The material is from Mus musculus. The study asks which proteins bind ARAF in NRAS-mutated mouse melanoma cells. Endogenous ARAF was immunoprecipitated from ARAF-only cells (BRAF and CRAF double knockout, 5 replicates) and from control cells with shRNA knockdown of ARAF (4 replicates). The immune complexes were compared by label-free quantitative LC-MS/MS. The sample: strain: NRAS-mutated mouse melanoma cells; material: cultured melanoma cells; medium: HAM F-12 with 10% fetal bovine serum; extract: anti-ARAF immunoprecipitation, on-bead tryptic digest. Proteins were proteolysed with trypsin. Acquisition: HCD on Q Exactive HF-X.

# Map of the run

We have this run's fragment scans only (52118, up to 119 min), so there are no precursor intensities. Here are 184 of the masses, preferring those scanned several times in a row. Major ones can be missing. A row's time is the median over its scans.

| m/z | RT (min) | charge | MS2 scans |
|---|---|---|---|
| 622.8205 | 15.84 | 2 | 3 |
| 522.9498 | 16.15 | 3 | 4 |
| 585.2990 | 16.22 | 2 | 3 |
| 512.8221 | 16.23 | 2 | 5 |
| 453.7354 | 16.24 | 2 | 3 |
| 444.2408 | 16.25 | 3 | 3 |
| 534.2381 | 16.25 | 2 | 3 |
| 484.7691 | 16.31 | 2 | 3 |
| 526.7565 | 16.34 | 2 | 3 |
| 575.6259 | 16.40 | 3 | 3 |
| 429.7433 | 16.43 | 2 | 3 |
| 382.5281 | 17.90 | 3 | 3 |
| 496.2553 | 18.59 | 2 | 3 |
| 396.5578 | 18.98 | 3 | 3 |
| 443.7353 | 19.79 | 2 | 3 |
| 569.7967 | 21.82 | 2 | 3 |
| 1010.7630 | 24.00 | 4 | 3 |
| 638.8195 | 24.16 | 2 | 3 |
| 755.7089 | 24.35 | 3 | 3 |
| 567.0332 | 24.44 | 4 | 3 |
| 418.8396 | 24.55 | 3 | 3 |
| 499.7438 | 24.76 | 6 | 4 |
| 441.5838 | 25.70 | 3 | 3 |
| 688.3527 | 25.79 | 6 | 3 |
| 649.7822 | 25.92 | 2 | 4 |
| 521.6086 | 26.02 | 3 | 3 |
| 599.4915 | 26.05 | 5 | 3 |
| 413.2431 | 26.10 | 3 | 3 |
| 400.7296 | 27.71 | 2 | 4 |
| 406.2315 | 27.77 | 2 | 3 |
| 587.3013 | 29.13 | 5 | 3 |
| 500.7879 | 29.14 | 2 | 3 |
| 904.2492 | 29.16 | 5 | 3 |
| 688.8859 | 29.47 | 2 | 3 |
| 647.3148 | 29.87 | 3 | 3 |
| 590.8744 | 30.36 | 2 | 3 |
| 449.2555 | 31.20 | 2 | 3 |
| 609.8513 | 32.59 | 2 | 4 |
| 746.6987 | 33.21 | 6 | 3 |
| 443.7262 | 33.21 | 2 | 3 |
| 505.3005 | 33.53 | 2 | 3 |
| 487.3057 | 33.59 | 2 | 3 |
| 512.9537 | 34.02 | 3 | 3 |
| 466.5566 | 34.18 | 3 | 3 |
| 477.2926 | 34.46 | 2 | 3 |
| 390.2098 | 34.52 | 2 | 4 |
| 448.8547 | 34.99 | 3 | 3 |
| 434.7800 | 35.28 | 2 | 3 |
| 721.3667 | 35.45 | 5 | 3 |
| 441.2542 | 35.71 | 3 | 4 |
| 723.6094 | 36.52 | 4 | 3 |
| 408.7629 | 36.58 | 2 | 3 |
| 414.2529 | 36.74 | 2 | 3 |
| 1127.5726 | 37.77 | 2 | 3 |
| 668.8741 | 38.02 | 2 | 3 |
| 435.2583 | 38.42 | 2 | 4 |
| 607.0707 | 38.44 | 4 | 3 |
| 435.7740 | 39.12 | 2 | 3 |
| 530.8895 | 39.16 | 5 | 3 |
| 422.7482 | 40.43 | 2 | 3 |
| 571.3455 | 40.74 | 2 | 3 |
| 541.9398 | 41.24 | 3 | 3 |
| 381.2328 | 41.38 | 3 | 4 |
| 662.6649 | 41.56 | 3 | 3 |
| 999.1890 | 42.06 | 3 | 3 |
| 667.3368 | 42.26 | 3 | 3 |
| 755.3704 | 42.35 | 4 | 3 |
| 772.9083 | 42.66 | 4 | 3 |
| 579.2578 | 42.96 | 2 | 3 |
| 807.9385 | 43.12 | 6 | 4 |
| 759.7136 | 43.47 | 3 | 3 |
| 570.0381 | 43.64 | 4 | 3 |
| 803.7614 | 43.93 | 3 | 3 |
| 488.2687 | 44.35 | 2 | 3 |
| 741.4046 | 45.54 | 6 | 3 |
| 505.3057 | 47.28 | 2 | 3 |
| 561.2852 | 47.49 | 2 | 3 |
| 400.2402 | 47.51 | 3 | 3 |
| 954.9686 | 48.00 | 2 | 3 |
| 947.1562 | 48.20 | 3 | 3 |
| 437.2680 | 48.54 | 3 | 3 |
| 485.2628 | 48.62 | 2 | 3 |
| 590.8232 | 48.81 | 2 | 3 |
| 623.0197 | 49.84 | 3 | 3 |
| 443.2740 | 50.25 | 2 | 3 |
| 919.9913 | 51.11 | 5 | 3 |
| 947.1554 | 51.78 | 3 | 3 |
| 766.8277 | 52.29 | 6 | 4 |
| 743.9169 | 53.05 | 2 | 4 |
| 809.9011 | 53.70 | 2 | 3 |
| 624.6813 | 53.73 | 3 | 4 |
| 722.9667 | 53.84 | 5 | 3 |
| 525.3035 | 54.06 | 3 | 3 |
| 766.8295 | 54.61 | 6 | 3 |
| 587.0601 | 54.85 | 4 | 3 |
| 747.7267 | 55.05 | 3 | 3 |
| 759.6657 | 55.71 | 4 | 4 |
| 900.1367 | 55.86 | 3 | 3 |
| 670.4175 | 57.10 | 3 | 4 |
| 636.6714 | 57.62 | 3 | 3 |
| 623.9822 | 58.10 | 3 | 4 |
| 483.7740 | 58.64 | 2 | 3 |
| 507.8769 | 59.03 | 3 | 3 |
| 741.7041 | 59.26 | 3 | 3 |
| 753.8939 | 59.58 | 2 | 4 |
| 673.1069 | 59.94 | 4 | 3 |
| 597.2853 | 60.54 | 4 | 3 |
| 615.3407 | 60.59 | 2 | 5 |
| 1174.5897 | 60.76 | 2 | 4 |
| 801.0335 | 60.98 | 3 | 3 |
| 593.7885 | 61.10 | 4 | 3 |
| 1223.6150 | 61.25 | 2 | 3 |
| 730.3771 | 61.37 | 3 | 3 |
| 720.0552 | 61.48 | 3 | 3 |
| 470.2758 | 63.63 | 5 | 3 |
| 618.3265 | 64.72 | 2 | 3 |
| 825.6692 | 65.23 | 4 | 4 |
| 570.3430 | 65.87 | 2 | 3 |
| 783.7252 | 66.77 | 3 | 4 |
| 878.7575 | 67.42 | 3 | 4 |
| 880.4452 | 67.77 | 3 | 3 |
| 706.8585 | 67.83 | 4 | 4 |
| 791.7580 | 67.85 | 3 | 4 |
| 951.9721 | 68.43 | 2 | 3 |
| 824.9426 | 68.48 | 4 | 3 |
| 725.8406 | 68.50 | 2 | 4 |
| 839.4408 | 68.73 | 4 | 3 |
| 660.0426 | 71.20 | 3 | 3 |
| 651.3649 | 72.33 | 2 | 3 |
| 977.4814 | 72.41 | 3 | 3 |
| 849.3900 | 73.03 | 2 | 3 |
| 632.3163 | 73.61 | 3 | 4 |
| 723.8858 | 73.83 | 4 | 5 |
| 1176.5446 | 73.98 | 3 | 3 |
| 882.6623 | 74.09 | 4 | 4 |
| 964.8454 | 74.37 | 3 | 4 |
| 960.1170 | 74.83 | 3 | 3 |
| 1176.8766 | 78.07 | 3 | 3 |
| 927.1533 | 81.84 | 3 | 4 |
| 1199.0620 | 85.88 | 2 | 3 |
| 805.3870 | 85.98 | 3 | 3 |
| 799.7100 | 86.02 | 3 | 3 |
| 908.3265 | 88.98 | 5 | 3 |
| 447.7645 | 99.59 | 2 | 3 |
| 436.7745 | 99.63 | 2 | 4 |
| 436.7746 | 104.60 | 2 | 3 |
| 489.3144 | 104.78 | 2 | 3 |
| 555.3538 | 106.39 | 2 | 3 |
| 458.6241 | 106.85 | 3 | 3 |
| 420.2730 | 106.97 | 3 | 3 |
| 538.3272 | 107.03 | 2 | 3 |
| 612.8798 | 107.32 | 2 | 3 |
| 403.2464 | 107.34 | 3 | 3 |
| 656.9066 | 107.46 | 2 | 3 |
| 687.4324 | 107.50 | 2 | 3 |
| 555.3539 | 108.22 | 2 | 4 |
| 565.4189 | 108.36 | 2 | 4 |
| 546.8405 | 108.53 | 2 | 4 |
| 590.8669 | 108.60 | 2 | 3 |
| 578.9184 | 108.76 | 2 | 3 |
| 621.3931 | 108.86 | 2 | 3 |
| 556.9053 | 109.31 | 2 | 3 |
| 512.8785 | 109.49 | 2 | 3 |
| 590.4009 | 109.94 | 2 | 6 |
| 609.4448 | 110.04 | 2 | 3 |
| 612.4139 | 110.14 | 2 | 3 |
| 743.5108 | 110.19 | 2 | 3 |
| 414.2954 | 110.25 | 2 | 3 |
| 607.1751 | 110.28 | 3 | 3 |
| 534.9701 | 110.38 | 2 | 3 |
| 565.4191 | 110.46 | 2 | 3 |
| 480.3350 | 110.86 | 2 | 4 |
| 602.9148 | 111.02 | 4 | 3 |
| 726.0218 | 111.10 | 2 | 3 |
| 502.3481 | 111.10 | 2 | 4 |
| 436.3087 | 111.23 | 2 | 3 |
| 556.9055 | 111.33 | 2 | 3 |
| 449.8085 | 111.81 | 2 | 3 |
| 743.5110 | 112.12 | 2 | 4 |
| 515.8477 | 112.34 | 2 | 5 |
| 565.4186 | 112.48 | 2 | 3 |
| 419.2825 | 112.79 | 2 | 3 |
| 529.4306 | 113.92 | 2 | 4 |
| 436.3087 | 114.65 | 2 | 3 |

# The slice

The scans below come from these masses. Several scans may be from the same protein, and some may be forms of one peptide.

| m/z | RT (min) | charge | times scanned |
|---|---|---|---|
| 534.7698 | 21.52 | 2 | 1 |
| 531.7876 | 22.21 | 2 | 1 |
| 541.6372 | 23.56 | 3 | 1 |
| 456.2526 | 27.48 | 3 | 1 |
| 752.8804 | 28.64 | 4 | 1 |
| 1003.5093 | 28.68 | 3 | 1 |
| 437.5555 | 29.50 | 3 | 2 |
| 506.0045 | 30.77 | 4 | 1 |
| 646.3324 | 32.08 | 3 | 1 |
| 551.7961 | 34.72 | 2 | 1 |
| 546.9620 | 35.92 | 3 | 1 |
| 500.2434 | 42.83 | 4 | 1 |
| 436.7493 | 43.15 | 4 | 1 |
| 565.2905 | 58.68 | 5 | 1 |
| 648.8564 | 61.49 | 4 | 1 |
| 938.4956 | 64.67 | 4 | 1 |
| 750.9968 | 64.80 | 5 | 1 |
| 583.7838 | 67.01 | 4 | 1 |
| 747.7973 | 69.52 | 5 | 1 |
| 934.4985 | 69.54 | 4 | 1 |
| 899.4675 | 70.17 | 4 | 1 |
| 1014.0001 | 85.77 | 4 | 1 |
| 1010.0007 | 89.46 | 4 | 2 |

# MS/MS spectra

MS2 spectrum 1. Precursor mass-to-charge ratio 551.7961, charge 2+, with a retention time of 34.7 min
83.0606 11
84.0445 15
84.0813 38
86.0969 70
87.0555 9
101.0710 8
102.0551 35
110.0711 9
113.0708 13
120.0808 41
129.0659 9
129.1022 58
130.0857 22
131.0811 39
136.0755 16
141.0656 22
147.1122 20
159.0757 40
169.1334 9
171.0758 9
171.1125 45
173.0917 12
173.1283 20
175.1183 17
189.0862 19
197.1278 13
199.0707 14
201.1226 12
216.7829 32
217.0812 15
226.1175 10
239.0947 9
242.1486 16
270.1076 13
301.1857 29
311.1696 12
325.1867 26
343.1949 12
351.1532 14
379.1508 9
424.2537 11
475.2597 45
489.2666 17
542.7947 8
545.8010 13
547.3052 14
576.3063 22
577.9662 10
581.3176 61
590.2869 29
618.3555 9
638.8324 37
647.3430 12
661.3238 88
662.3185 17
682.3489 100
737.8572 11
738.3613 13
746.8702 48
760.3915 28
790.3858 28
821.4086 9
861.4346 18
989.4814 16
Proposed sequence: LGATVADSGVGR
Confidence: 99%
Source protein: Serine/threonine-protein kinase WNK1 (Wnk1, P83741)
Peak annotations: 175.1183 = y1+ | 475.2597 = y5+ | 590.2869 = y6+ | 661.3238 = y7+ | 760.3915 = y8+ | 861.4346 = y9+ | 171.1125 = b2+ | 242.1486 = b3+ | 343.1949 = b4+ | 325.1867 = b4-H2O+ | 424.2537 = b5-H2O+ | 86.0969 = L/I immonium

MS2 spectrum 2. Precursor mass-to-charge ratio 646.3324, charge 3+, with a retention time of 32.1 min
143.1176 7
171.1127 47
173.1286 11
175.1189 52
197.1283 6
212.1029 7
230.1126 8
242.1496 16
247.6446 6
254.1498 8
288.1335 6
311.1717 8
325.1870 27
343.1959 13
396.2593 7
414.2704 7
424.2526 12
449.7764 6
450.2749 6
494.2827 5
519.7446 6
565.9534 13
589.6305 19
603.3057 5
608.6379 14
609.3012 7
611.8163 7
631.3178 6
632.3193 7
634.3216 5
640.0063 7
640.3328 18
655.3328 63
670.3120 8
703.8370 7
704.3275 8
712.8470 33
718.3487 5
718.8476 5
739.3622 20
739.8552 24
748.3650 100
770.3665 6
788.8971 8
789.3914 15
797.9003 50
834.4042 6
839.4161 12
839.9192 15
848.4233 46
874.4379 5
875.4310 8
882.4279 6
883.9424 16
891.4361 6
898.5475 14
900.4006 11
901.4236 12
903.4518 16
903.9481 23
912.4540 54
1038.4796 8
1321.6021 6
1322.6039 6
Relative to scan 1, the neutral mass is about 834.40 Da heavier. Shared peaks include that scan's b2+, b3+, b4+ and y1+.
Proposed sequence: LGATVADSGVGRTEEYRR
Confidence: 99%
Source protein: Serine/threonine-protein kinase WNK1 (Wnk1, P83741)
Peak annotations: 175.1189 = y1+ | 494.2827 = y3+ | 247.6446 = y3++ | 611.8163 = y10++ | 655.3328 = y11++ | 712.8470 = y12++ | 748.3650 = y13++ | 797.9003 = y14++ | 848.4233 = y15++ | 565.9534 = y15+++ | 883.9424 = y16++ | 589.6305 = y16+++ | 912.4540 = y17++ | 608.6379 = y17+++ | 171.1127 = b2+ | 242.1496 = b3+ | 343.1959 = b4+ | 603.3057 = y10-NH3++ | 703.8370 = y12-H2O++ | 704.3275 = y12-NH3++ | 739.3622 = y13-H2O++ | 739.8552 = y13-NH3++ | 788.8971 = y14-H2O++ | 789.3914 = y14-NH3++ | 839.4161 = y15-H2O++ | 875.4310 = y16-NH3++ | 903.4518 = y17-H2O++ | 325.1870 = b4-H2O+ | 424.2526 = b5-H2O+ | 143.1176 = a2+ | 640.3328 = parent-H2O+++ | 212.1029 = int. GAT-H2O | 230.1126 = int. GAT | 839.9192 = y15-H2O++ 13C | 903.9481 = y17-H2O++ 13C

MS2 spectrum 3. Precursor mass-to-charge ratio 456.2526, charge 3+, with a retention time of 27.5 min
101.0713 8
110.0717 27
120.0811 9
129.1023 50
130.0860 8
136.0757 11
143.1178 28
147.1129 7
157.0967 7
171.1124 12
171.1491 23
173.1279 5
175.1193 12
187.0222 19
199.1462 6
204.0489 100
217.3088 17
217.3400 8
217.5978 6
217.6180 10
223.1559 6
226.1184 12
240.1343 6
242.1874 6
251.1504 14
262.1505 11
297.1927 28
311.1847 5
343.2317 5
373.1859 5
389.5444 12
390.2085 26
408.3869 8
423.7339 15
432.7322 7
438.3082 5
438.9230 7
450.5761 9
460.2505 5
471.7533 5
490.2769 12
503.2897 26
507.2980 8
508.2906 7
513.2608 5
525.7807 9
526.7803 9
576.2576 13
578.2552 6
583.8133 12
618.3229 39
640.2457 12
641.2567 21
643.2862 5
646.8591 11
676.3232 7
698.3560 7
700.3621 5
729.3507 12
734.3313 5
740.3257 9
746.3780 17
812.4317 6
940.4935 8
Proposed sequence: HLKEIQDLQSR
Confidence: 99%
Source protein: Serine/threonine-protein kinase WNK1 (Wnk1, P83741)
Peak annotations: 175.1193 = y1+ | 262.1505 = y2+ | 390.2085 = y3+ | 503.2897 = y4+ | 618.3229 = y5+ | 746.3780 = y6+ | 251.1504 = b2+ | 508.2906 = b4+ | 311.1847 = b5++ | 432.7322 = b7++ | 373.1859 = y3-NH3+ | 729.3507 = y6-NH3+ | 490.2769 = b4-H2O+ | 423.7339 = b7-H2O++ | 223.1559 = a2+ | 450.5761 = parent-NH3+++ | 101.0713 = Q immonium | 110.0717 = H immonium

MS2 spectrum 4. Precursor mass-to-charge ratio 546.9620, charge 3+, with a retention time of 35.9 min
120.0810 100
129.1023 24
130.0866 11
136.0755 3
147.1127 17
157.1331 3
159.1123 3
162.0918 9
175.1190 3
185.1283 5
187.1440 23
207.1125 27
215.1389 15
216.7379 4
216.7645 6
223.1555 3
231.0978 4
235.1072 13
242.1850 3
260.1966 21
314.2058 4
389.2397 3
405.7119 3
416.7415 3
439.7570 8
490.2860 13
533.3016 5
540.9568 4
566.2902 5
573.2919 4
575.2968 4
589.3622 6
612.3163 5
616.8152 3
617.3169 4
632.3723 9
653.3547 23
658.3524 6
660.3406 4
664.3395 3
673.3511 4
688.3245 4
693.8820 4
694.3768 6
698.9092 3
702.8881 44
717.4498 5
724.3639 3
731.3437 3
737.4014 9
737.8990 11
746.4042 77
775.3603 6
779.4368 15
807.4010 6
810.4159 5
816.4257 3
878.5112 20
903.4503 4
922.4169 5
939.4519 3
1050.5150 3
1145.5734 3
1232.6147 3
Proposed sequence: FSVSRTEDKVTELK
Confidence: 99%
Source protein: Serine/threonine-protein kinase WNK1 (Wnk1, P83741)
Peak annotations: 147.1127 = y1+ | 260.1966 = y2+ | 389.2397 = y3+ | 490.2860 = y4+ | 717.4498 = y6+ | 416.7415 = y7++ | 653.3547 = y11++ | 702.8881 = y12++ | 746.4042 = y13++ | 235.1072 = b2+ | 807.4010 = b7+ | 922.4169 = b8+ | 1050.5150 = b9+ | 575.2968 = b10++ | 129.1023 = y1-H2O+ | 130.0866 = y1-NH3+ | 242.1850 = y2-H2O+ | 693.8820 = y12-H2O++ | 694.3768 = y12-NH3++ | 737.4014 = y13-H2O++ | 660.3406 = b6-H2O+ | 566.2902 = b10-H2O++ | 1232.6147 = b11-H2O+ | 616.8152 = b11-H2O++ | 207.1125 = a2+ | 540.9568 = parent-H2O+++ | 231.0978 = int. TE | 120.0810 = F immonium | 617.3169 = b11-H2O++ 13C | 737.8990 = y13-H2O++ 13C
Another precursor seems to contribute: TIVFVETKR, 2+, precursor 546.83. Ions: 175.1190 = y1+ | 215.1389 = b2+ | 314.2058 = b3+ | 533.3016 = y4+ | 632.3723 = y5+ | 779.4368 = y6+ | 878.5112 = y7+

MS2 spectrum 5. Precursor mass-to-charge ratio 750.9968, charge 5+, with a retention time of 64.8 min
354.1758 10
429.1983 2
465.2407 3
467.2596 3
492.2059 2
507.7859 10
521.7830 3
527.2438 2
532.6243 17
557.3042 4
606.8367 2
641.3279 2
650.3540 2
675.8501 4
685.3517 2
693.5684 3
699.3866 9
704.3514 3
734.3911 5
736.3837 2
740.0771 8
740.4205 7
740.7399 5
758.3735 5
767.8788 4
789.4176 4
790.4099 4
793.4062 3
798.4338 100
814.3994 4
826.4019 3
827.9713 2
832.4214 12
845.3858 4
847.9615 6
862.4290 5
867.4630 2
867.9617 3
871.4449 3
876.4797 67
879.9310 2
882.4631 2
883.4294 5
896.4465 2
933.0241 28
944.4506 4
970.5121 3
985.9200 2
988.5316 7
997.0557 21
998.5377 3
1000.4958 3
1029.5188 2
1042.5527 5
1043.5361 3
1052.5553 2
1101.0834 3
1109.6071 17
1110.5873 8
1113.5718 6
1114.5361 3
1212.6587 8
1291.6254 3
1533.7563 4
Proposed sequence: LEGEFKQPIAVSSM[Oxidation]PQQIGVPTSSLTQVVHSAGRR
Confidence: 90%
Source protein: Serine/threonine-protein kinase WNK1 (Wnk1, P83741)
Peak annotations: 699.3866 = y13++ | 798.4338 = y15++ | 532.6243 = y15+++ | 847.9615 = y16++ | 876.4797 = y17++ | 933.0241 = y18++ | 997.0557 = y19++ | 1109.6071 = y21++ | 740.0771 = y21+++ | 429.1983 = b4+ | 704.3514 = b6+ | 832.4214 = b7+ | 465.2407 = b8++ | 1042.5527 = b9+ | 521.7830 = b9++ | 1113.5718 = b10+ | 557.3042 = b10++ | 1212.6587 = b11+ | 606.8367 = b11++ | 650.3540 = b12++ | 1533.7563 = b14+ | 879.9310 = b16++ | 1000.4958 = b18++ | 789.4176 = y15-H2O++ | 867.4630 = y17-H2O++ | 867.9617 = y17-NH3++ | 988.5316 = y19-NH3++ | 1052.5553 = y20-NH3++ | 1101.0834 = y21-NH3++ | 814.3994 = b7-H2O+ | 685.3517 = b13-NH3++ | 758.3735 = b14-H2O++ | 354.1758 = int. PQQ | 467.2596 = int. PQQI

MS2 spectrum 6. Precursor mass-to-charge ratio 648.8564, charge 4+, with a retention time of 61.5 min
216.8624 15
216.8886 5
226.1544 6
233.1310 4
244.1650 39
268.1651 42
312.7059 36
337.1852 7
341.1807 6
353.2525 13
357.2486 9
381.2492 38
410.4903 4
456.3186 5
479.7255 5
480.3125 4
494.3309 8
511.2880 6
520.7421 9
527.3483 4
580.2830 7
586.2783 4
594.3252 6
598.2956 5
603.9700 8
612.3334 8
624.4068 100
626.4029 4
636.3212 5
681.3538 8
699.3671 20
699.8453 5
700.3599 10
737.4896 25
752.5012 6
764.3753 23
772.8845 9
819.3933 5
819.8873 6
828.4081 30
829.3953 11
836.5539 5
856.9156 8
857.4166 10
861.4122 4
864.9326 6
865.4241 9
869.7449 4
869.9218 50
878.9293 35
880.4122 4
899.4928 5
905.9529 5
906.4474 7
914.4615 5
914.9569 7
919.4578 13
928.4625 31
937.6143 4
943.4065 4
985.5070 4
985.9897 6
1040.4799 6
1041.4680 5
Proposed sequence: KEGPVTSPPFRDSEQTVIPAVIPK
Confidence: 99%
Source protein: Serine/threonine-protein kinase WNK1 (Wnk1, P83741)
Peak annotations: 244.1650 = y2+ | 357.2486 = y3+ | 456.3186 = y4+ | 527.3483 = y5+ | 624.4068 = y6+ | 312.7059 = y6++ | 737.4896 = y7+ | 836.5539 = y8+ | 937.6143 = y9+ | 511.2880 = b5+ | 612.3334 = b6+ | 699.3671 = b7+ | 699.8453 = b13++ | 764.3753 = b14++ | 828.4081 = b15++ | 878.9293 = b16++ | 586.2783 = b16+++ | 928.4625 = b17++ | 226.1544 = y2-H2O+ | 594.3252 = b6-H2O+ | 681.3538 = b7-H2O+ | 341.1807 = b7-H2O++ | 819.3933 = b15-H2O++ | 819.8873 = b15-NH3++ | 869.9218 = b16-H2O++ | 919.4578 = b17-H2O++ | 268.1651 = int. PAV | 381.2492 = int. VIPA

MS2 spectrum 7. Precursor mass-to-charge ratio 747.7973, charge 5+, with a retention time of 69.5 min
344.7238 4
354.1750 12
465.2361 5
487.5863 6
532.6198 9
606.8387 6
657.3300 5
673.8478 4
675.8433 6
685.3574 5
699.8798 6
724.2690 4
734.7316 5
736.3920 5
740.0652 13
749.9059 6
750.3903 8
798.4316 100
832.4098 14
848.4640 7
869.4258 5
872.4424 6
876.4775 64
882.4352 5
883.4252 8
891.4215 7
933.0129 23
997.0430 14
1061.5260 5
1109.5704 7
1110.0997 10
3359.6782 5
Against scan 5, this peptide measures about 16.00 Da lighter. Shared peaks include that scan's b8++, b11++, y15++, y15+++, y17++, y18++, y19++ and y21+++.
Proposed sequence: LEGEFKQPIAVSSMPQQIGVPTSSLTQVVHSAGRR
Confidence: 90%
Source protein: Serine/threonine-protein kinase WNK1 (Wnk1, P83741)
Peak annotations: 749.9059 = y14++ | 798.4316 = y15++ | 532.6198 = y15+++ | 876.4775 = y17++ | 933.0129 = y18++ | 997.0430 = y19++ | 740.0652 = y21+++ | 832.4098 = b7+ | 465.2361 = b8++ | 606.8387 = b11++ | 685.3574 = b13-NH3++ | 750.3903 = b14-H2O++ | 1061.5260 = b20-H2O++ | 354.1750 = int. PQQ

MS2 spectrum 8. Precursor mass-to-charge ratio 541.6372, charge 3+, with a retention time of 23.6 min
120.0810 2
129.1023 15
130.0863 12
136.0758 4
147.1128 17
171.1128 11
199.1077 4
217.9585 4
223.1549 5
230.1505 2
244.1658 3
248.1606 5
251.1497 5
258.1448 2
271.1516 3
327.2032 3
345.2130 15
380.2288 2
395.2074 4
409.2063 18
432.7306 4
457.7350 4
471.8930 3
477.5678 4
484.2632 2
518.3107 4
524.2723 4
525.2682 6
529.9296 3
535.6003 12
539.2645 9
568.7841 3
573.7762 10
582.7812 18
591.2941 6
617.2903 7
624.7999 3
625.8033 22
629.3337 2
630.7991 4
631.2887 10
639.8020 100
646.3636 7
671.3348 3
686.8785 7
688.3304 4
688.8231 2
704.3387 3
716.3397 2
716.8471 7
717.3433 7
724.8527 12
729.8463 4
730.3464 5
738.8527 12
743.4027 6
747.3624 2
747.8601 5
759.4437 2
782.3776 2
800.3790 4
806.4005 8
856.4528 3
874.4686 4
Relative to scan 3, the neutral mass is about 256.15 Da heavier. Recurring here: that scan's b2+ and b7++. Shifted by that mass: scan 3's y2+ to 518.3107 (y4+ here), y3+ to 646.3636 (y5+ here), y4+ to 759.4437 (y6+ here), y5+ to 874.4686 (y7+ here).
Proposed sequence: HLKEIQDLQSRQK
Confidence: 99%
Source protein: Serine/threonine-protein kinase WNK1 (Wnk1, P83741)
Peak annotations: 147.1128 = y1+ | 518.3107 = y4+ | 646.3636 = y5+ | 759.4437 = y6+ | 380.2288 = y6++ | 874.4686 = y7+ | 686.8785 = y11++ | 251.1497 = b2+ | 432.7306 = b7++ | 129.1023 = y1-H2O+ | 130.0863 = y1-NH3+ | 258.1448 = y2-NH3+ | 629.3337 = y5-NH3+ | 856.4528 = y7-H2O+ | 223.1549 = a2+

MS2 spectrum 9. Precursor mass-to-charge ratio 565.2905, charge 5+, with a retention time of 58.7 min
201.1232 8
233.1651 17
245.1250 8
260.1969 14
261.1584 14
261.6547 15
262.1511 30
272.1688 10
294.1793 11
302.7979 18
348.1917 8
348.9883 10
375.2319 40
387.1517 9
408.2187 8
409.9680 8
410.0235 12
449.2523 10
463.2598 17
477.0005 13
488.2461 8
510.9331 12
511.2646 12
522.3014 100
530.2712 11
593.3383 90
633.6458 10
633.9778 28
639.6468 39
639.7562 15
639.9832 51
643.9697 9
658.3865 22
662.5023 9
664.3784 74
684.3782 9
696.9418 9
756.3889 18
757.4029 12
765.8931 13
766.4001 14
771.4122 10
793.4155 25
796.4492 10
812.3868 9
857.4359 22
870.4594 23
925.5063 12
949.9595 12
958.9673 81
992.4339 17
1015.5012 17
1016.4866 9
Proposed sequence: KEKPELAEPSHLNGPSSDLEAAFLSR
Confidence: 90%
Source protein: Serine/threonine-protein kinase WNK1 (Wnk1, P83741)
Peak annotations: 262.1511 = y2+ | 375.2319 = y3+ | 522.3014 = y4+ | 261.6547 = y4++ | 593.3383 = y5+ | 664.3784 = y6+ | 793.4155 = y7+ | 511.2646 = y9++ | 857.4359 = y16++ | 488.2461 = y23^5 | 796.4492 = b7+ | 925.5063 = b8+ | 463.2598 = b8++ | 765.8931 = b14++ | 510.9331 = b14+++ | 958.9673 = b18++ | 639.6468 = b18+++ | 1015.5012 = b19++ | 245.1250 = y2-NH3+ | 949.9595 = b18-H2O++ | 201.1232 = int. LS | 233.1651 = int. FL-CO | 261.1584 = int. FL | 348.1917 = int. FLS | 387.1517 = int. PSSD | 639.9832 = b18+++ 13C | 766.4001 = b14++ 13C

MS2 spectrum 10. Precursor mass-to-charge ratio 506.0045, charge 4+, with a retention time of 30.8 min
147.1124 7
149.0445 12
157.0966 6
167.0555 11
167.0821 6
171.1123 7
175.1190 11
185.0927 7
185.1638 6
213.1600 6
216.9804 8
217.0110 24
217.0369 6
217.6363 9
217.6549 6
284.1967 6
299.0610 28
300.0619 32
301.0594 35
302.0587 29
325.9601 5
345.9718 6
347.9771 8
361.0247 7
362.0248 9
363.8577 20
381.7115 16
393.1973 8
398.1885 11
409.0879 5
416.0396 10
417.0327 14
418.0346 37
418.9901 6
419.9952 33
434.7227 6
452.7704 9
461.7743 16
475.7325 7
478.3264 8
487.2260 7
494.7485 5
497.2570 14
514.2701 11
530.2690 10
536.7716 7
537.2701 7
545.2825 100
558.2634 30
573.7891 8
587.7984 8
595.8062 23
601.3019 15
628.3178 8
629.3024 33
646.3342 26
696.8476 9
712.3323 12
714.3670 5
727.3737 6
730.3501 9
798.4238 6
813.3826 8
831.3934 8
Proposed sequence: DSRGAAATTTPTEHRFFR
Confidence: 90%
Source protein: Serine/threonine-protein kinase WNK1 (Wnk1, P83741)
Peak annotations: 175.1190 = y1+ | 381.7115 = y5++ | 545.2825 = y8++ | 363.8577 = y8+++ | 595.8062 = y9++ | 646.3342 = y10++ | 696.8476 = y11++ | 487.2260 = b5+ | 558.2634 = b6+ | 629.3024 = b7+ | 730.3501 = b8+ | 831.3934 = b9+ | 536.7716 = y8-NH3++ | 712.3323 = b8-H2O+ | 813.3826 = b9-H2O+ | 530.2690 = a6+ | 601.3019 = a7+ | 537.2701 = y8-NH3++ 13C

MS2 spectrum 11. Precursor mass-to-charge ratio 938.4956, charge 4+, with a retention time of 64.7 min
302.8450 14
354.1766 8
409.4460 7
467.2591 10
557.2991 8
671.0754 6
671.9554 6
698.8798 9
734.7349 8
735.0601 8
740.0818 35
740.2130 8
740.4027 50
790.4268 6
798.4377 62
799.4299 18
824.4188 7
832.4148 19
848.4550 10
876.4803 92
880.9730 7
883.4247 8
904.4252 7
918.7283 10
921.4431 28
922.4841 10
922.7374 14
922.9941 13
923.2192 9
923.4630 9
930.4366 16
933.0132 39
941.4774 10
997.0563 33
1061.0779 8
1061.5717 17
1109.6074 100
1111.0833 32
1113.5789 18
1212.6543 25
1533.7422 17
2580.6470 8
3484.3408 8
The same neutral mass as scan 5, at another charge and at about the same time. The peaks in common include scan 5's b11+, b14+, y15++, y17++, y18++, y19++, y21++ and y21+++.
Proposed sequence: LEGEFKQPIAVSSM[Oxidation]PQQIGVPTSSLTQVVHSAGRR
Confidence: 90%
Source protein: Serine/threonine-protein kinase WNK1 (Wnk1, P83741)
Peak annotations: 798.4377 = y15++ | 876.4803 = y17++ | 933.0132 = y18++ | 997.0563 = y19++ | 1061.0779 = y20++ | 1109.6074 = y21++ | 740.0818 = y21+++ | 832.4148 = b7+ | 1113.5789 = b10+ | 557.2991 = b10++ | 1212.6543 = b11+ | 1533.7422 = b14+ | 354.1766 = int. PQQ | 467.2591 = int. PQQI | 1061.5717 = y20++ 13C

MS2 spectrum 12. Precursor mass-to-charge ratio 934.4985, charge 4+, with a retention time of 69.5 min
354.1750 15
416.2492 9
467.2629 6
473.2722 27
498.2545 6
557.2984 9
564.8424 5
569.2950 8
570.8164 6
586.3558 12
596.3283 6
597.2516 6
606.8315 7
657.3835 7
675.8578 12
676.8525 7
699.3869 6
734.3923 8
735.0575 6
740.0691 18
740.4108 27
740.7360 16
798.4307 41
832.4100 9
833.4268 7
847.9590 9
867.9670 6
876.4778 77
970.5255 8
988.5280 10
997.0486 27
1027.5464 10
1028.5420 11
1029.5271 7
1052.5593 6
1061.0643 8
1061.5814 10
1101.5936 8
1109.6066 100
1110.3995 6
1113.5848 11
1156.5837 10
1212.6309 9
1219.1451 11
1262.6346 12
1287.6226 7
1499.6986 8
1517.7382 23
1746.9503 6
Same neutral mass as scan 7, in a different charge state and at about the same time. Recurring here: that scan's b7+, b11++, y15++, y17++, y19++ and y21+++.
Proposed sequence: LEGEFKQPIAVSSMPQQIGVPTSSLTQVVHSAGRR
Confidence: 90%
Source protein: Serine/threonine-protein kinase WNK1 (Wnk1, P83741)
Peak annotations: 699.3869 = y13++ | 798.4307 = y15++ | 847.9590 = y16++ | 876.4778 = y17++ | 997.0486 = y19++ | 1061.0643 = y20++ | 1109.6066 = y21++ | 740.0691 = y21+++ | 1746.9503 = y33++ | 832.4100 = b7+ | 1113.5848 = b10+ | 557.2984 = b10++ | 606.8315 = b11++ | 1517.7382 = b14+ | 867.9670 = y17-NH3++ | 988.5280 = y19-NH3++ | 1052.5593 = y20-NH3++ | 354.1750 = int. PQQ
Another precursor seems to contribute: SAEPLANTVLASETEEEGNAQALGPTAK, 3+, precursor 933.46. Ions: 416.2492 = y4+ | 473.2722 = y5+ | 498.2545 = b5+ | 586.3558 = y6+ | 970.5255 = y10+ | 1027.5464 = y11+ | 1156.5837 = y12+

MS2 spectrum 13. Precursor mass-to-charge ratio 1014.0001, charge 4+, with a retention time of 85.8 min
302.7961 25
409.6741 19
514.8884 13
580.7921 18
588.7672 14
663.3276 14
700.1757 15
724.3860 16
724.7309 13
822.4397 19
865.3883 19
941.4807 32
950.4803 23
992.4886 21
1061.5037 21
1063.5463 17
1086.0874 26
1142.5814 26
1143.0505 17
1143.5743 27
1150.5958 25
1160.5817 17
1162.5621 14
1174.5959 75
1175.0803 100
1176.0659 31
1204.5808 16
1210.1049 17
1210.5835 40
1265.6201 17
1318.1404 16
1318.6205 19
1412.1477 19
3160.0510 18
Proposed sequence: VFTSDISDPVVASTSQAPGM[Oxidation]NLSHSASSLSLQQAFSELK
Confidence: 90%
Source protein: Serine/threonine-protein kinase WNK1 (Wnk1, P83741)
Peak annotations: 822.4397 = y7+ | 950.4803 = y8+ | 1150.5958 = y10+ | 1174.5959 = y22++ | 1210.1049 = y23++ | 1063.5463 = y31+++ | 1318.6205 = y38+++ | 663.3276 = b6+ | 865.3883 = b8+ | 1061.5037 = b10+ | 1160.5817 = b11+ | 1265.6201 = y24-NH3++ | 1142.5814 = b11-H2O+

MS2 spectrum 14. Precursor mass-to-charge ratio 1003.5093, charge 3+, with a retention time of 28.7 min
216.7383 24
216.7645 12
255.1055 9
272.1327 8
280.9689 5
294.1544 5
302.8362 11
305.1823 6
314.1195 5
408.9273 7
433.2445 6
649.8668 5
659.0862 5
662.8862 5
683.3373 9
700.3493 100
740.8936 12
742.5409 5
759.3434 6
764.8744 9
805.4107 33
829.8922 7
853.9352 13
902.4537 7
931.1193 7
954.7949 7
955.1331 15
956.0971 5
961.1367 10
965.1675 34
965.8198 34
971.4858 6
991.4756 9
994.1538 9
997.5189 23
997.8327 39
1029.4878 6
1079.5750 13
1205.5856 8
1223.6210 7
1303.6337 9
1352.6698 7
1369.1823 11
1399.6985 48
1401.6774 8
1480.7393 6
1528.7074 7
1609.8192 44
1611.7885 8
Proposed sequence: DRPVSQPSLVGSKEEPPPSRSGSGSGGASAK
Confidence: 90%
Source protein: Serine/threonine-protein kinase WNK1 (Wnk1, P83741)
Peak annotations: 305.1823 = y3+ | 433.2445 = y5+ | 1205.5856 = y14+ | 1399.6985 = y16+ | 700.3493 = y16++ | 1528.7074 = y17+ | 764.8744 = y17++ | 1369.1823 = y29++ | 965.1675 = y30+++ | 272.1327 = b2+ | 683.3373 = b6+ | 1079.5750 = b10+ | 1223.6210 = b12+ | 740.8936 = b14++ | 1609.8192 = b15+ | 805.4107 = b15++ | 853.9352 = b16++ | 902.4537 = b17++ | 1352.6698 = b28++ | 255.1055 = b2-NH3+ | 997.5189 = parent-H2O+++ | 997.8327 = parent-NH3+++

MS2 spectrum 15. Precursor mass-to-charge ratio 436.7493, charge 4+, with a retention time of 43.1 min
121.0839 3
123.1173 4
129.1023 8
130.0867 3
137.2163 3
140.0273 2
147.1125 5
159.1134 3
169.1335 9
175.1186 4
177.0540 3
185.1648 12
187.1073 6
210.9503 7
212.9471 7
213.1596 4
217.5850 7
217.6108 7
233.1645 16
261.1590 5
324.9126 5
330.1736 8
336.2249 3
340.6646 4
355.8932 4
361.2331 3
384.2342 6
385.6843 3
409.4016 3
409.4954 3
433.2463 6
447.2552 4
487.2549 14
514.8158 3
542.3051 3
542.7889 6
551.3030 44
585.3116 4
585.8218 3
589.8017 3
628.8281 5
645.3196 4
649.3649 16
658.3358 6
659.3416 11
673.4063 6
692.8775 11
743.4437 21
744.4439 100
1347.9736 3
Proposed sequence: FIVSPVPESRLRESK
Confidence: 90%
Source protein: Serine/threonine-protein kinase WNK1 (Wnk1, P83741)
Peak annotations: 147.1125 = y1+ | 551.3030 = y9++ | 649.3649 = y11++ | 433.2463 = y11+++ | 692.8775 = y12++ | 261.1590 = b2+ | 447.2552 = b4+ | 129.1023 = y1-H2O+ | 130.0867 = y1-NH3+ | 542.3051 = y9-H2O++ | 542.7889 = y9-NH3++ | 233.1645 = a2+

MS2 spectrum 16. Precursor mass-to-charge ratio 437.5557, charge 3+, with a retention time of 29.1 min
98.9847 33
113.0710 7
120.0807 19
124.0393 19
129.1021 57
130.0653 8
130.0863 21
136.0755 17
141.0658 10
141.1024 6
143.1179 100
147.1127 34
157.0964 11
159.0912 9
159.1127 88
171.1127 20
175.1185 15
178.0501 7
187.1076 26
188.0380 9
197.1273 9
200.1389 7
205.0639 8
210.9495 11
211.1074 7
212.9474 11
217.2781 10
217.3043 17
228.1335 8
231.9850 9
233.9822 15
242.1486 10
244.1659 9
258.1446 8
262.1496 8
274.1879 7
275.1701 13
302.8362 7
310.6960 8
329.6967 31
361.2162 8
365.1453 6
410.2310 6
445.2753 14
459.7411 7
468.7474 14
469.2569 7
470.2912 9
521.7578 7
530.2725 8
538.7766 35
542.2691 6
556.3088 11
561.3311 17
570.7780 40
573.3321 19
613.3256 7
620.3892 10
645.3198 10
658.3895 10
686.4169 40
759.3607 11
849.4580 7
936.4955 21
Proposed sequence: AVGM[Oxidation]SNDGRFLK
Confidence: 99%
Source protein: Serine/threonine-protein kinase WNK1 (Wnk1, P83741)
Peak annotations: 147.1127 = y1+ | 620.3892 = y5+ | 310.6960 = y5++ | 849.4580 = y7+ | 936.4955 = y8+ | 468.7474 = y8++ | 542.2691 = y9++ | 570.7780 = y10++ | 171.1127 = b2+ | 228.1335 = b3+ | 129.1021 = y1-H2O+ | 130.0863 = y1-NH3+ | 459.7411 = y8-H2O++ | 538.7766 = y10-CH4SO++ | 143.1179 = a2+ | 200.1389 = a3+ | 120.0807 = F immonium

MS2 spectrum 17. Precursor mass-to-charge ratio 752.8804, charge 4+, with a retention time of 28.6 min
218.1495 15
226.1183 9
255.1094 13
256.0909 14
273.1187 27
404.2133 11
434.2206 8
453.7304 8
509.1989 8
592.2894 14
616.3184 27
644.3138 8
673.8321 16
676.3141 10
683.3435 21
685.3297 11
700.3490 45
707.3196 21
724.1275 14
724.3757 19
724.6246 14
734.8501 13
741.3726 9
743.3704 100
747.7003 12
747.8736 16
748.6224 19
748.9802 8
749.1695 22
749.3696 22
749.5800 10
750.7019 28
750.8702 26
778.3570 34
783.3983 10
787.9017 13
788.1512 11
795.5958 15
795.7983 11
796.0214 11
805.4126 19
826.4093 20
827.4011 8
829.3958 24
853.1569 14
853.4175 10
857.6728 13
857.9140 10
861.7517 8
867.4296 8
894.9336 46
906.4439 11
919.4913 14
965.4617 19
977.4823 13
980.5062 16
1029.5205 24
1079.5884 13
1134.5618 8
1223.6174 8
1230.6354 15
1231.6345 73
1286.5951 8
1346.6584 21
The same neutral mass as scan 14, in a different charge state and at about the same time. Shared peaks include scan 14's b6+, b10+, b12+, b15++ and y16++.
Proposed sequence: DRPVSQPSLVGSKEEPPPSRSGSGSGGASAK
Confidence: 90%
Source protein: Serine/threonine-protein kinase WNK1 (Wnk1, P83741)
Peak annotations: 218.1495 = y2+ | 778.3570 = y10+ | 700.3490 = y16++ | 829.3958 = y18++ | 965.4617 = y21++ | 724.1275 = y30++++ | 683.3435 = b6+ | 867.4296 = b8+ | 434.2206 = b8++ | 980.5062 = b9+ | 1079.5884 = b10+ | 1223.6174 = b12+ | 805.4126 = b15++ | 255.1094 = b2-NH3+ | 226.1183 = b4-NH3++ | 748.6224 = parent-NH3++++ | 273.1187 = int. SGGA | 724.3757 = y30++++ 13C | 724.6246 = y30++++ 13C2

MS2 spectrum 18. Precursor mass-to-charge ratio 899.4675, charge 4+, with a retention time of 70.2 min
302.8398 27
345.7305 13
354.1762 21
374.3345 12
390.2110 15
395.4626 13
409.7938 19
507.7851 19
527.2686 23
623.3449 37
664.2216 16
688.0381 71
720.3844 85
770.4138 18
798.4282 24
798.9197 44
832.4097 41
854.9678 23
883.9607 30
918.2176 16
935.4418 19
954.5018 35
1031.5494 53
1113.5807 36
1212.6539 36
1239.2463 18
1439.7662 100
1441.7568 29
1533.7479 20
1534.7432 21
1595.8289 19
Relative to scan 5, the neutral mass is about 156.11 Da lighter. The peaks in common include that scan's b7+, b10+, b11+ and b14+. Moved by the same mass, divided by the ion's charge: that scan's y15++ to 720.3844 (y14++ here), y17++ to 798.4282 (y16++ here), y18++ to 854.9678 (y17++ here), y21++ to 1031.5494 (y20++ here), y21+++ to 688.0381 (y20+++ here).
Proposed sequence: LEGEFKQPIAVSSM[Oxidation]PQQIGVPTSSLTQVVHSAGR
Confidence: 90%
Source protein: Serine/threonine-protein kinase WNK1 (Wnk1, P83741)
Peak annotations: 390.2110 = y4+ | 527.2686 = y5+ | 954.5018 = y9+ | 1439.7662 = y14+ | 720.3844 = y14++ | 1595.8289 = y16+ | 798.4282 = y16++ | 854.9678 = y17++ | 1031.5494 = y20++ | 688.0381 = y20+++ | 832.4097 = b7+ | 1113.5807 = b10+ | 1212.6539 = b11+ | 1533.7479 = b14+ | 935.4418 = b17-NH3++ | 354.1762 = int. PQQ | 623.3449 = int. PQQIGV | 1534.7432 = b14+ 13C

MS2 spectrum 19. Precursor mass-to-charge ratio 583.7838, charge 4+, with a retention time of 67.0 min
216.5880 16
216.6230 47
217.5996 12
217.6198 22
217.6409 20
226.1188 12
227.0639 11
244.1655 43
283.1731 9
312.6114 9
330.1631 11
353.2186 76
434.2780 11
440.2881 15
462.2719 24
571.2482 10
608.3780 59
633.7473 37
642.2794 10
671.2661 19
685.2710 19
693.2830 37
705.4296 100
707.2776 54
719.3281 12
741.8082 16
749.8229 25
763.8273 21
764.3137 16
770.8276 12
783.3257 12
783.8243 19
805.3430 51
Proposed sequence: SDGAAEKQSGT[Phospho]PGFLTPPAPVPK
Confidence: 35%
Also possible: SDGAAEKQS[Phospho]GTPGFLTPPAPVPK 25%; S[Phospho]DGAAEKQSGTPGFLTPPAPVPK 20%; SDGAAEKQSGTPGFLT[Phospho]PPAPVPK 5%
Source protein: Serine/threonine-protein kinase WNK1 (Wnk1, P83741)
Peak annotations for the leading candidate: 244.1655 = y2+ | 440.2881 = y4+ | 608.3780 = y6+ | 705.4296 = y7+ | 353.2186 = y7++ | 633.7473 = b13++ | 707.2776 = b14++ | 763.8273 = b15++ | 642.2794 = b7-NH3+ | 805.3430 = b16-H2O++ | 462.2719 = int. PPAPV

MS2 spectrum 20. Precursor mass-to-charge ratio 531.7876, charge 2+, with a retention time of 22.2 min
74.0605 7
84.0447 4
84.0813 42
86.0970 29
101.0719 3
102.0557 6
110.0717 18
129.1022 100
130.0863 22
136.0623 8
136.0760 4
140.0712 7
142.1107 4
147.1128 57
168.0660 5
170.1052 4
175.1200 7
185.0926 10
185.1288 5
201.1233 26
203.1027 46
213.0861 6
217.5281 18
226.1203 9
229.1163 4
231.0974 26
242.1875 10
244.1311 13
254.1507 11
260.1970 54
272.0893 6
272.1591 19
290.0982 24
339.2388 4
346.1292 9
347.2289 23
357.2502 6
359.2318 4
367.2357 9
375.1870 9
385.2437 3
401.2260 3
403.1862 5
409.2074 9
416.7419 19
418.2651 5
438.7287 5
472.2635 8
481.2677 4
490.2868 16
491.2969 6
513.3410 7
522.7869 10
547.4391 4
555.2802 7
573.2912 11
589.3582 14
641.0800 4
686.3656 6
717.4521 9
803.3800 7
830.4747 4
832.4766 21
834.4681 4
Relative to scan 4, the neutral mass is about 576.30 Da lighter. Recurring here: scan 4's y1+, y2+, y4+, y6+ and y7++. Moved by the same mass: scan 4's b7+ to 231.0974 (b2+ here).
Proposed sequence: TEDKVTELK
Confidence: 99%
Source protein: Serine/threonine-protein kinase WNK1 (Wnk1, P83741)
Peak annotations: 147.1128 = y1+ | 260.1970 = y2+ | 490.2868 = y4+ | 589.3582 = y5+ | 717.4521 = y6+ | 359.2318 = y6++ | 832.4766 = y7+ | 416.7419 = y7++ | 481.2677 = y8++ | 231.0974 = b2+ | 346.1292 = b3+ | 573.2912 = b5+ | 803.3800 = b7+ | 129.1022 = y1-H2O+ | 130.0863 = y1-NH3+ | 242.1875 = y2-H2O+ | 472.2635 = y8-H2O++ | 213.0861 = b2-H2O+ | 555.2802 = b5-H2O+ | 74.0605 = a1+ | 203.1027 = a2+ | 522.7869 = parent-H2O++ | 201.1233 = int. VT | 244.1311 = int. DK | 84.0447 = E-H2O immonium | 84.0813 = K-NH3 immonium | 86.0970 = L/I immonium | 102.0557 = E immonium

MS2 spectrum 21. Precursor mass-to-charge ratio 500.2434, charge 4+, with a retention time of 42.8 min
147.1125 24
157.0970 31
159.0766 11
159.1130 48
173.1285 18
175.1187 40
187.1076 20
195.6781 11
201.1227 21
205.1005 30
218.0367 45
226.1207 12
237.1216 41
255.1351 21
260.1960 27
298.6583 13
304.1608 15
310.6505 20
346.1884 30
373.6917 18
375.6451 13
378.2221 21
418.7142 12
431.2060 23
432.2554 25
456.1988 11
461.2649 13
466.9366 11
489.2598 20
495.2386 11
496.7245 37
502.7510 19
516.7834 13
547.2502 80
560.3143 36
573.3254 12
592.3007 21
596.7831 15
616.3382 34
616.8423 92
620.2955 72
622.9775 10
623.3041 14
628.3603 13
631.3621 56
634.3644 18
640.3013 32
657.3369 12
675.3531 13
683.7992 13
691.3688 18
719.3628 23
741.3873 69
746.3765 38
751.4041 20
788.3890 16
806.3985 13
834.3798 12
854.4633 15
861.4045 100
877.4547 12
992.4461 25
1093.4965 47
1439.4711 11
Proposed sequence: MGRFQVSVTMDDAQKER
Confidence: 99%
Source protein: Serine/threonine-protein kinase WNK1 (Wnk1, P83741)
Peak annotations: 175.1187 = y1+ | 304.1608 = y2+ | 432.2554 = y3+ | 560.3143 = y4+ | 746.3765 = y6+ | 373.6917 = y6++ | 861.4045 = y7+ | 431.2060 = y7++ | 992.4461 = y8+ | 496.7245 = y8++ | 1093.4965 = y9+ | 547.2502 = y9++ | 596.7831 = y10++ | 640.3013 = y11++ | 622.9775 = y16+++ | 620.2955 = b5+ | 310.6505 = b5++ | 719.3628 = b6+ | 806.3985 = b7+ | 788.3890 = b7-H2O+ | 592.3007 = a5+ | 691.3688 = a6+ | 159.1130 = int. VS-CO | 173.1285 = int. VT-CO | 187.1076 = int. VS | 201.1227 = int. VT | 489.2598 = int. GRFQ

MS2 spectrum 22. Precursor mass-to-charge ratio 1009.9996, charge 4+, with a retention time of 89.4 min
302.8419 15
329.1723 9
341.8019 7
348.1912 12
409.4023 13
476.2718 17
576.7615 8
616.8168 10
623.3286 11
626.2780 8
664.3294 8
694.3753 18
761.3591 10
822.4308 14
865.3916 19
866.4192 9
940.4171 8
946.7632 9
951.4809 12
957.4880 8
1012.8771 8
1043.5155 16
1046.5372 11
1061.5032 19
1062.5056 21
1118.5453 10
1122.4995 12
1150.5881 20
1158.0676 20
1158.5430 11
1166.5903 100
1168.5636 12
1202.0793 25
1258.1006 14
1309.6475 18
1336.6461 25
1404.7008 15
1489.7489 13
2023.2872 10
Compared with scan 13, the neutral mass is about 16.00 Da lighter. Recurring here: that scan's b8+, b10+, y7+ and y10+. Shifted by that mass, divided by the ion's charge: scan 13's y22++ to 1166.5903, y23++ to 1202.0793.
Proposed sequence: VFTSDISDPVVASTSQAPGMNLSHSASSLSLQQAFSELK
Confidence: 90%
Source protein: Serine/threonine-protein kinase WNK1 (Wnk1, P83741)
Peak annotations: 476.2718 = y4+ | 623.3286 = y5+ | 694.3753 = y6+ | 822.4308 = y7+ | 1150.5881 = y10+ | 1166.5903 = y22++ | 1202.0793 = y23++ | 1309.6475 = y25++ | 348.1912 = b3+ | 865.3916 = b8+ | 1061.5032 = b10+ | 1046.5372 = y9-NH3+ | 1158.0676 = y22-NH3++ | 1043.5155 = b10-H2O+ | 1062.5056 = b10+ 13C

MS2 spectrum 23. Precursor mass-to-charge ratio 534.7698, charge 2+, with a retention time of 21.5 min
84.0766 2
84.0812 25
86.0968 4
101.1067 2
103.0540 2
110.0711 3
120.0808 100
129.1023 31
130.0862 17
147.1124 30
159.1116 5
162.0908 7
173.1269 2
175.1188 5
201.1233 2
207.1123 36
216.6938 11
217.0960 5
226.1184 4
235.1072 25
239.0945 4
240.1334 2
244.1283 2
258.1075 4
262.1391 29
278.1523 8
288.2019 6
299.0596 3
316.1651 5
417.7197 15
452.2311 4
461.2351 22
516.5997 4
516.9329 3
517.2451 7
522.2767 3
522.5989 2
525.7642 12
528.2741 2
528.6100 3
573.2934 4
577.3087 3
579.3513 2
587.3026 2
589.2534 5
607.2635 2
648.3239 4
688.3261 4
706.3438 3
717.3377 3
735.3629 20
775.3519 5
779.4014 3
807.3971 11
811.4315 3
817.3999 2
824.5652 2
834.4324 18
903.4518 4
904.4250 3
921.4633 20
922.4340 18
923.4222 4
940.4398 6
Compared with scan 4, the neutral mass is about 570.34 Da lighter. Shared peaks include scan 4's b2+, b7+, b8+ and y1+. Shifted by that mass, divided by the ion's charge: scan 4's y12++ to 417.7197 (y7++ here), y13++ to 461.2351 (y8++ here).
Proposed sequence: FSVSRTEDK
Confidence: 99%
Source protein: Serine/threonine-protein kinase WNK1 (Wnk1, P83741)
Peak annotations: 147.1124 = y1+ | 262.1391 = y2+ | 648.3239 = y5+ | 735.3629 = y6+ | 834.4324 = y7+ | 417.7197 = y7++ | 921.4633 = y8+ | 461.2351 = y8++ | 235.1072 = b2+ | 577.3087 = b5+ | 807.3971 = b7+ | 922.4340 = b8+ | 129.1023 = y1-H2O+ | 130.0862 = y1-NH3+ | 244.1283 = y2-H2O+ | 817.3999 = y7-NH3+ | 903.4518 = y8-H2O+ | 452.2311 = y8-H2O++ | 217.0960 = b2-H2O+ | 316.1651 = b3-H2O+ | 904.4250 = b8-H2O+ | 207.1123 = a2+ | 779.4014 = a7+ | 525.7642 = parent-H2O++ | 84.0812 = K-NH3 immonium | 101.1067 = K immonium | 120.0808 = F immonium

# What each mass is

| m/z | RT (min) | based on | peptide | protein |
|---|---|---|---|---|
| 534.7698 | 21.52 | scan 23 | FSVSRTEDK | Wnk1 |
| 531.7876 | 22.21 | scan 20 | TEDKVTELK | Wnk1 |
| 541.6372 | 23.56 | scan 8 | HLKEIQDLQSRQK | Wnk1 |
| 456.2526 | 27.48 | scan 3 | HLKEIQDLQSR | Wnk1 |
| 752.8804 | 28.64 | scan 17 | DRPVSQPSLVGSKEEPPPSRSGSGSGGASAK | Wnk1 |
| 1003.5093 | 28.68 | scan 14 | DRPVSQPSLVGSKEEPPPSRSGSGSGGASAK | Wnk1 |
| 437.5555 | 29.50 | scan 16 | AVGM[Oxidation]SNDGRFLK | Wnk1 |
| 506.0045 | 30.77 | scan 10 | DSRGAAATTTPTEHRFFR | Wnk1 |
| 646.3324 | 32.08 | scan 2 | LGATVADSGVGRTEEYRR | Wnk1 |
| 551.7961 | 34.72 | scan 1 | LGATVADSGVGR | Wnk1 |
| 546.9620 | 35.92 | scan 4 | FSVSRTEDKVTELK | Wnk1 |
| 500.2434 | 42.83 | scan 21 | MGRFQVSVTMDDAQKER | Wnk1 |
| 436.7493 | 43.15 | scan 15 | FIVSPVPESRLRESK | Wnk1 |
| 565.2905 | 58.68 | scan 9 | KEKPELAEPSHLNGPSSDLEAAFLSR | Wnk1 |
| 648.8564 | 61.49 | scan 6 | KEGPVTSPPFRDSEQTVIPAVIPK | Wnk1 |
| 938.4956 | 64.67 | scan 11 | LEGEFKQPIAVSSM[Oxidation]PQQIGVPTSSLTQVVHSAGRR | Wnk1 |
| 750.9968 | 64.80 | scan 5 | LEGEFKQPIAVSSM[Oxidation]PQQIGVPTSSLTQVVHSAGRR | Wnk1 |
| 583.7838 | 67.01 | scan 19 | SDGAAEKQSGT[Phospho]PGFLTPPAPVPK (site uncertain) | Wnk1 |
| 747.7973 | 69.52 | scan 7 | LEGEFKQPIAVSSMPQQIGVPTSSLTQVVHSAGRR | Wnk1 |
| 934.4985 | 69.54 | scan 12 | LEGEFKQPIAVSSMPQQIGVPTSSLTQVVHSAGRR | Wnk1 |
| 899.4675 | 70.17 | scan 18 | LEGEFKQPIAVSSM[Oxidation]PQQIGVPTSSLTQVVHSAGR | Wnk1 |
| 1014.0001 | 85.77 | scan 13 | VFTSDISDPVVASTSQAPGM[Oxidation]NLSHSASSLSLQQAFSELK | Wnk1 |
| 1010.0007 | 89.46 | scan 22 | VFTSDISDPVVASTSQAPGMNLSHSASSLSLQQAFSELK | Wnk1 |

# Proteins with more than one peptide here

- Scans 1, 2, 3, 4, 5, 6, 7, 8, 9, 10, 11, 12, 13, 14, 15, 16, 17, 18, 19, 20, 21, 22 and 23: 18 peptides of Serine/threonine-protein kinase WNK1 (Wnk1, P83741). These scans cover residues 2-24, 37-54, 62-79, 161-191, 211-222, 1218-1306, 1852-1868, 1953-2016 and 2078-2090 of its 2377 residues.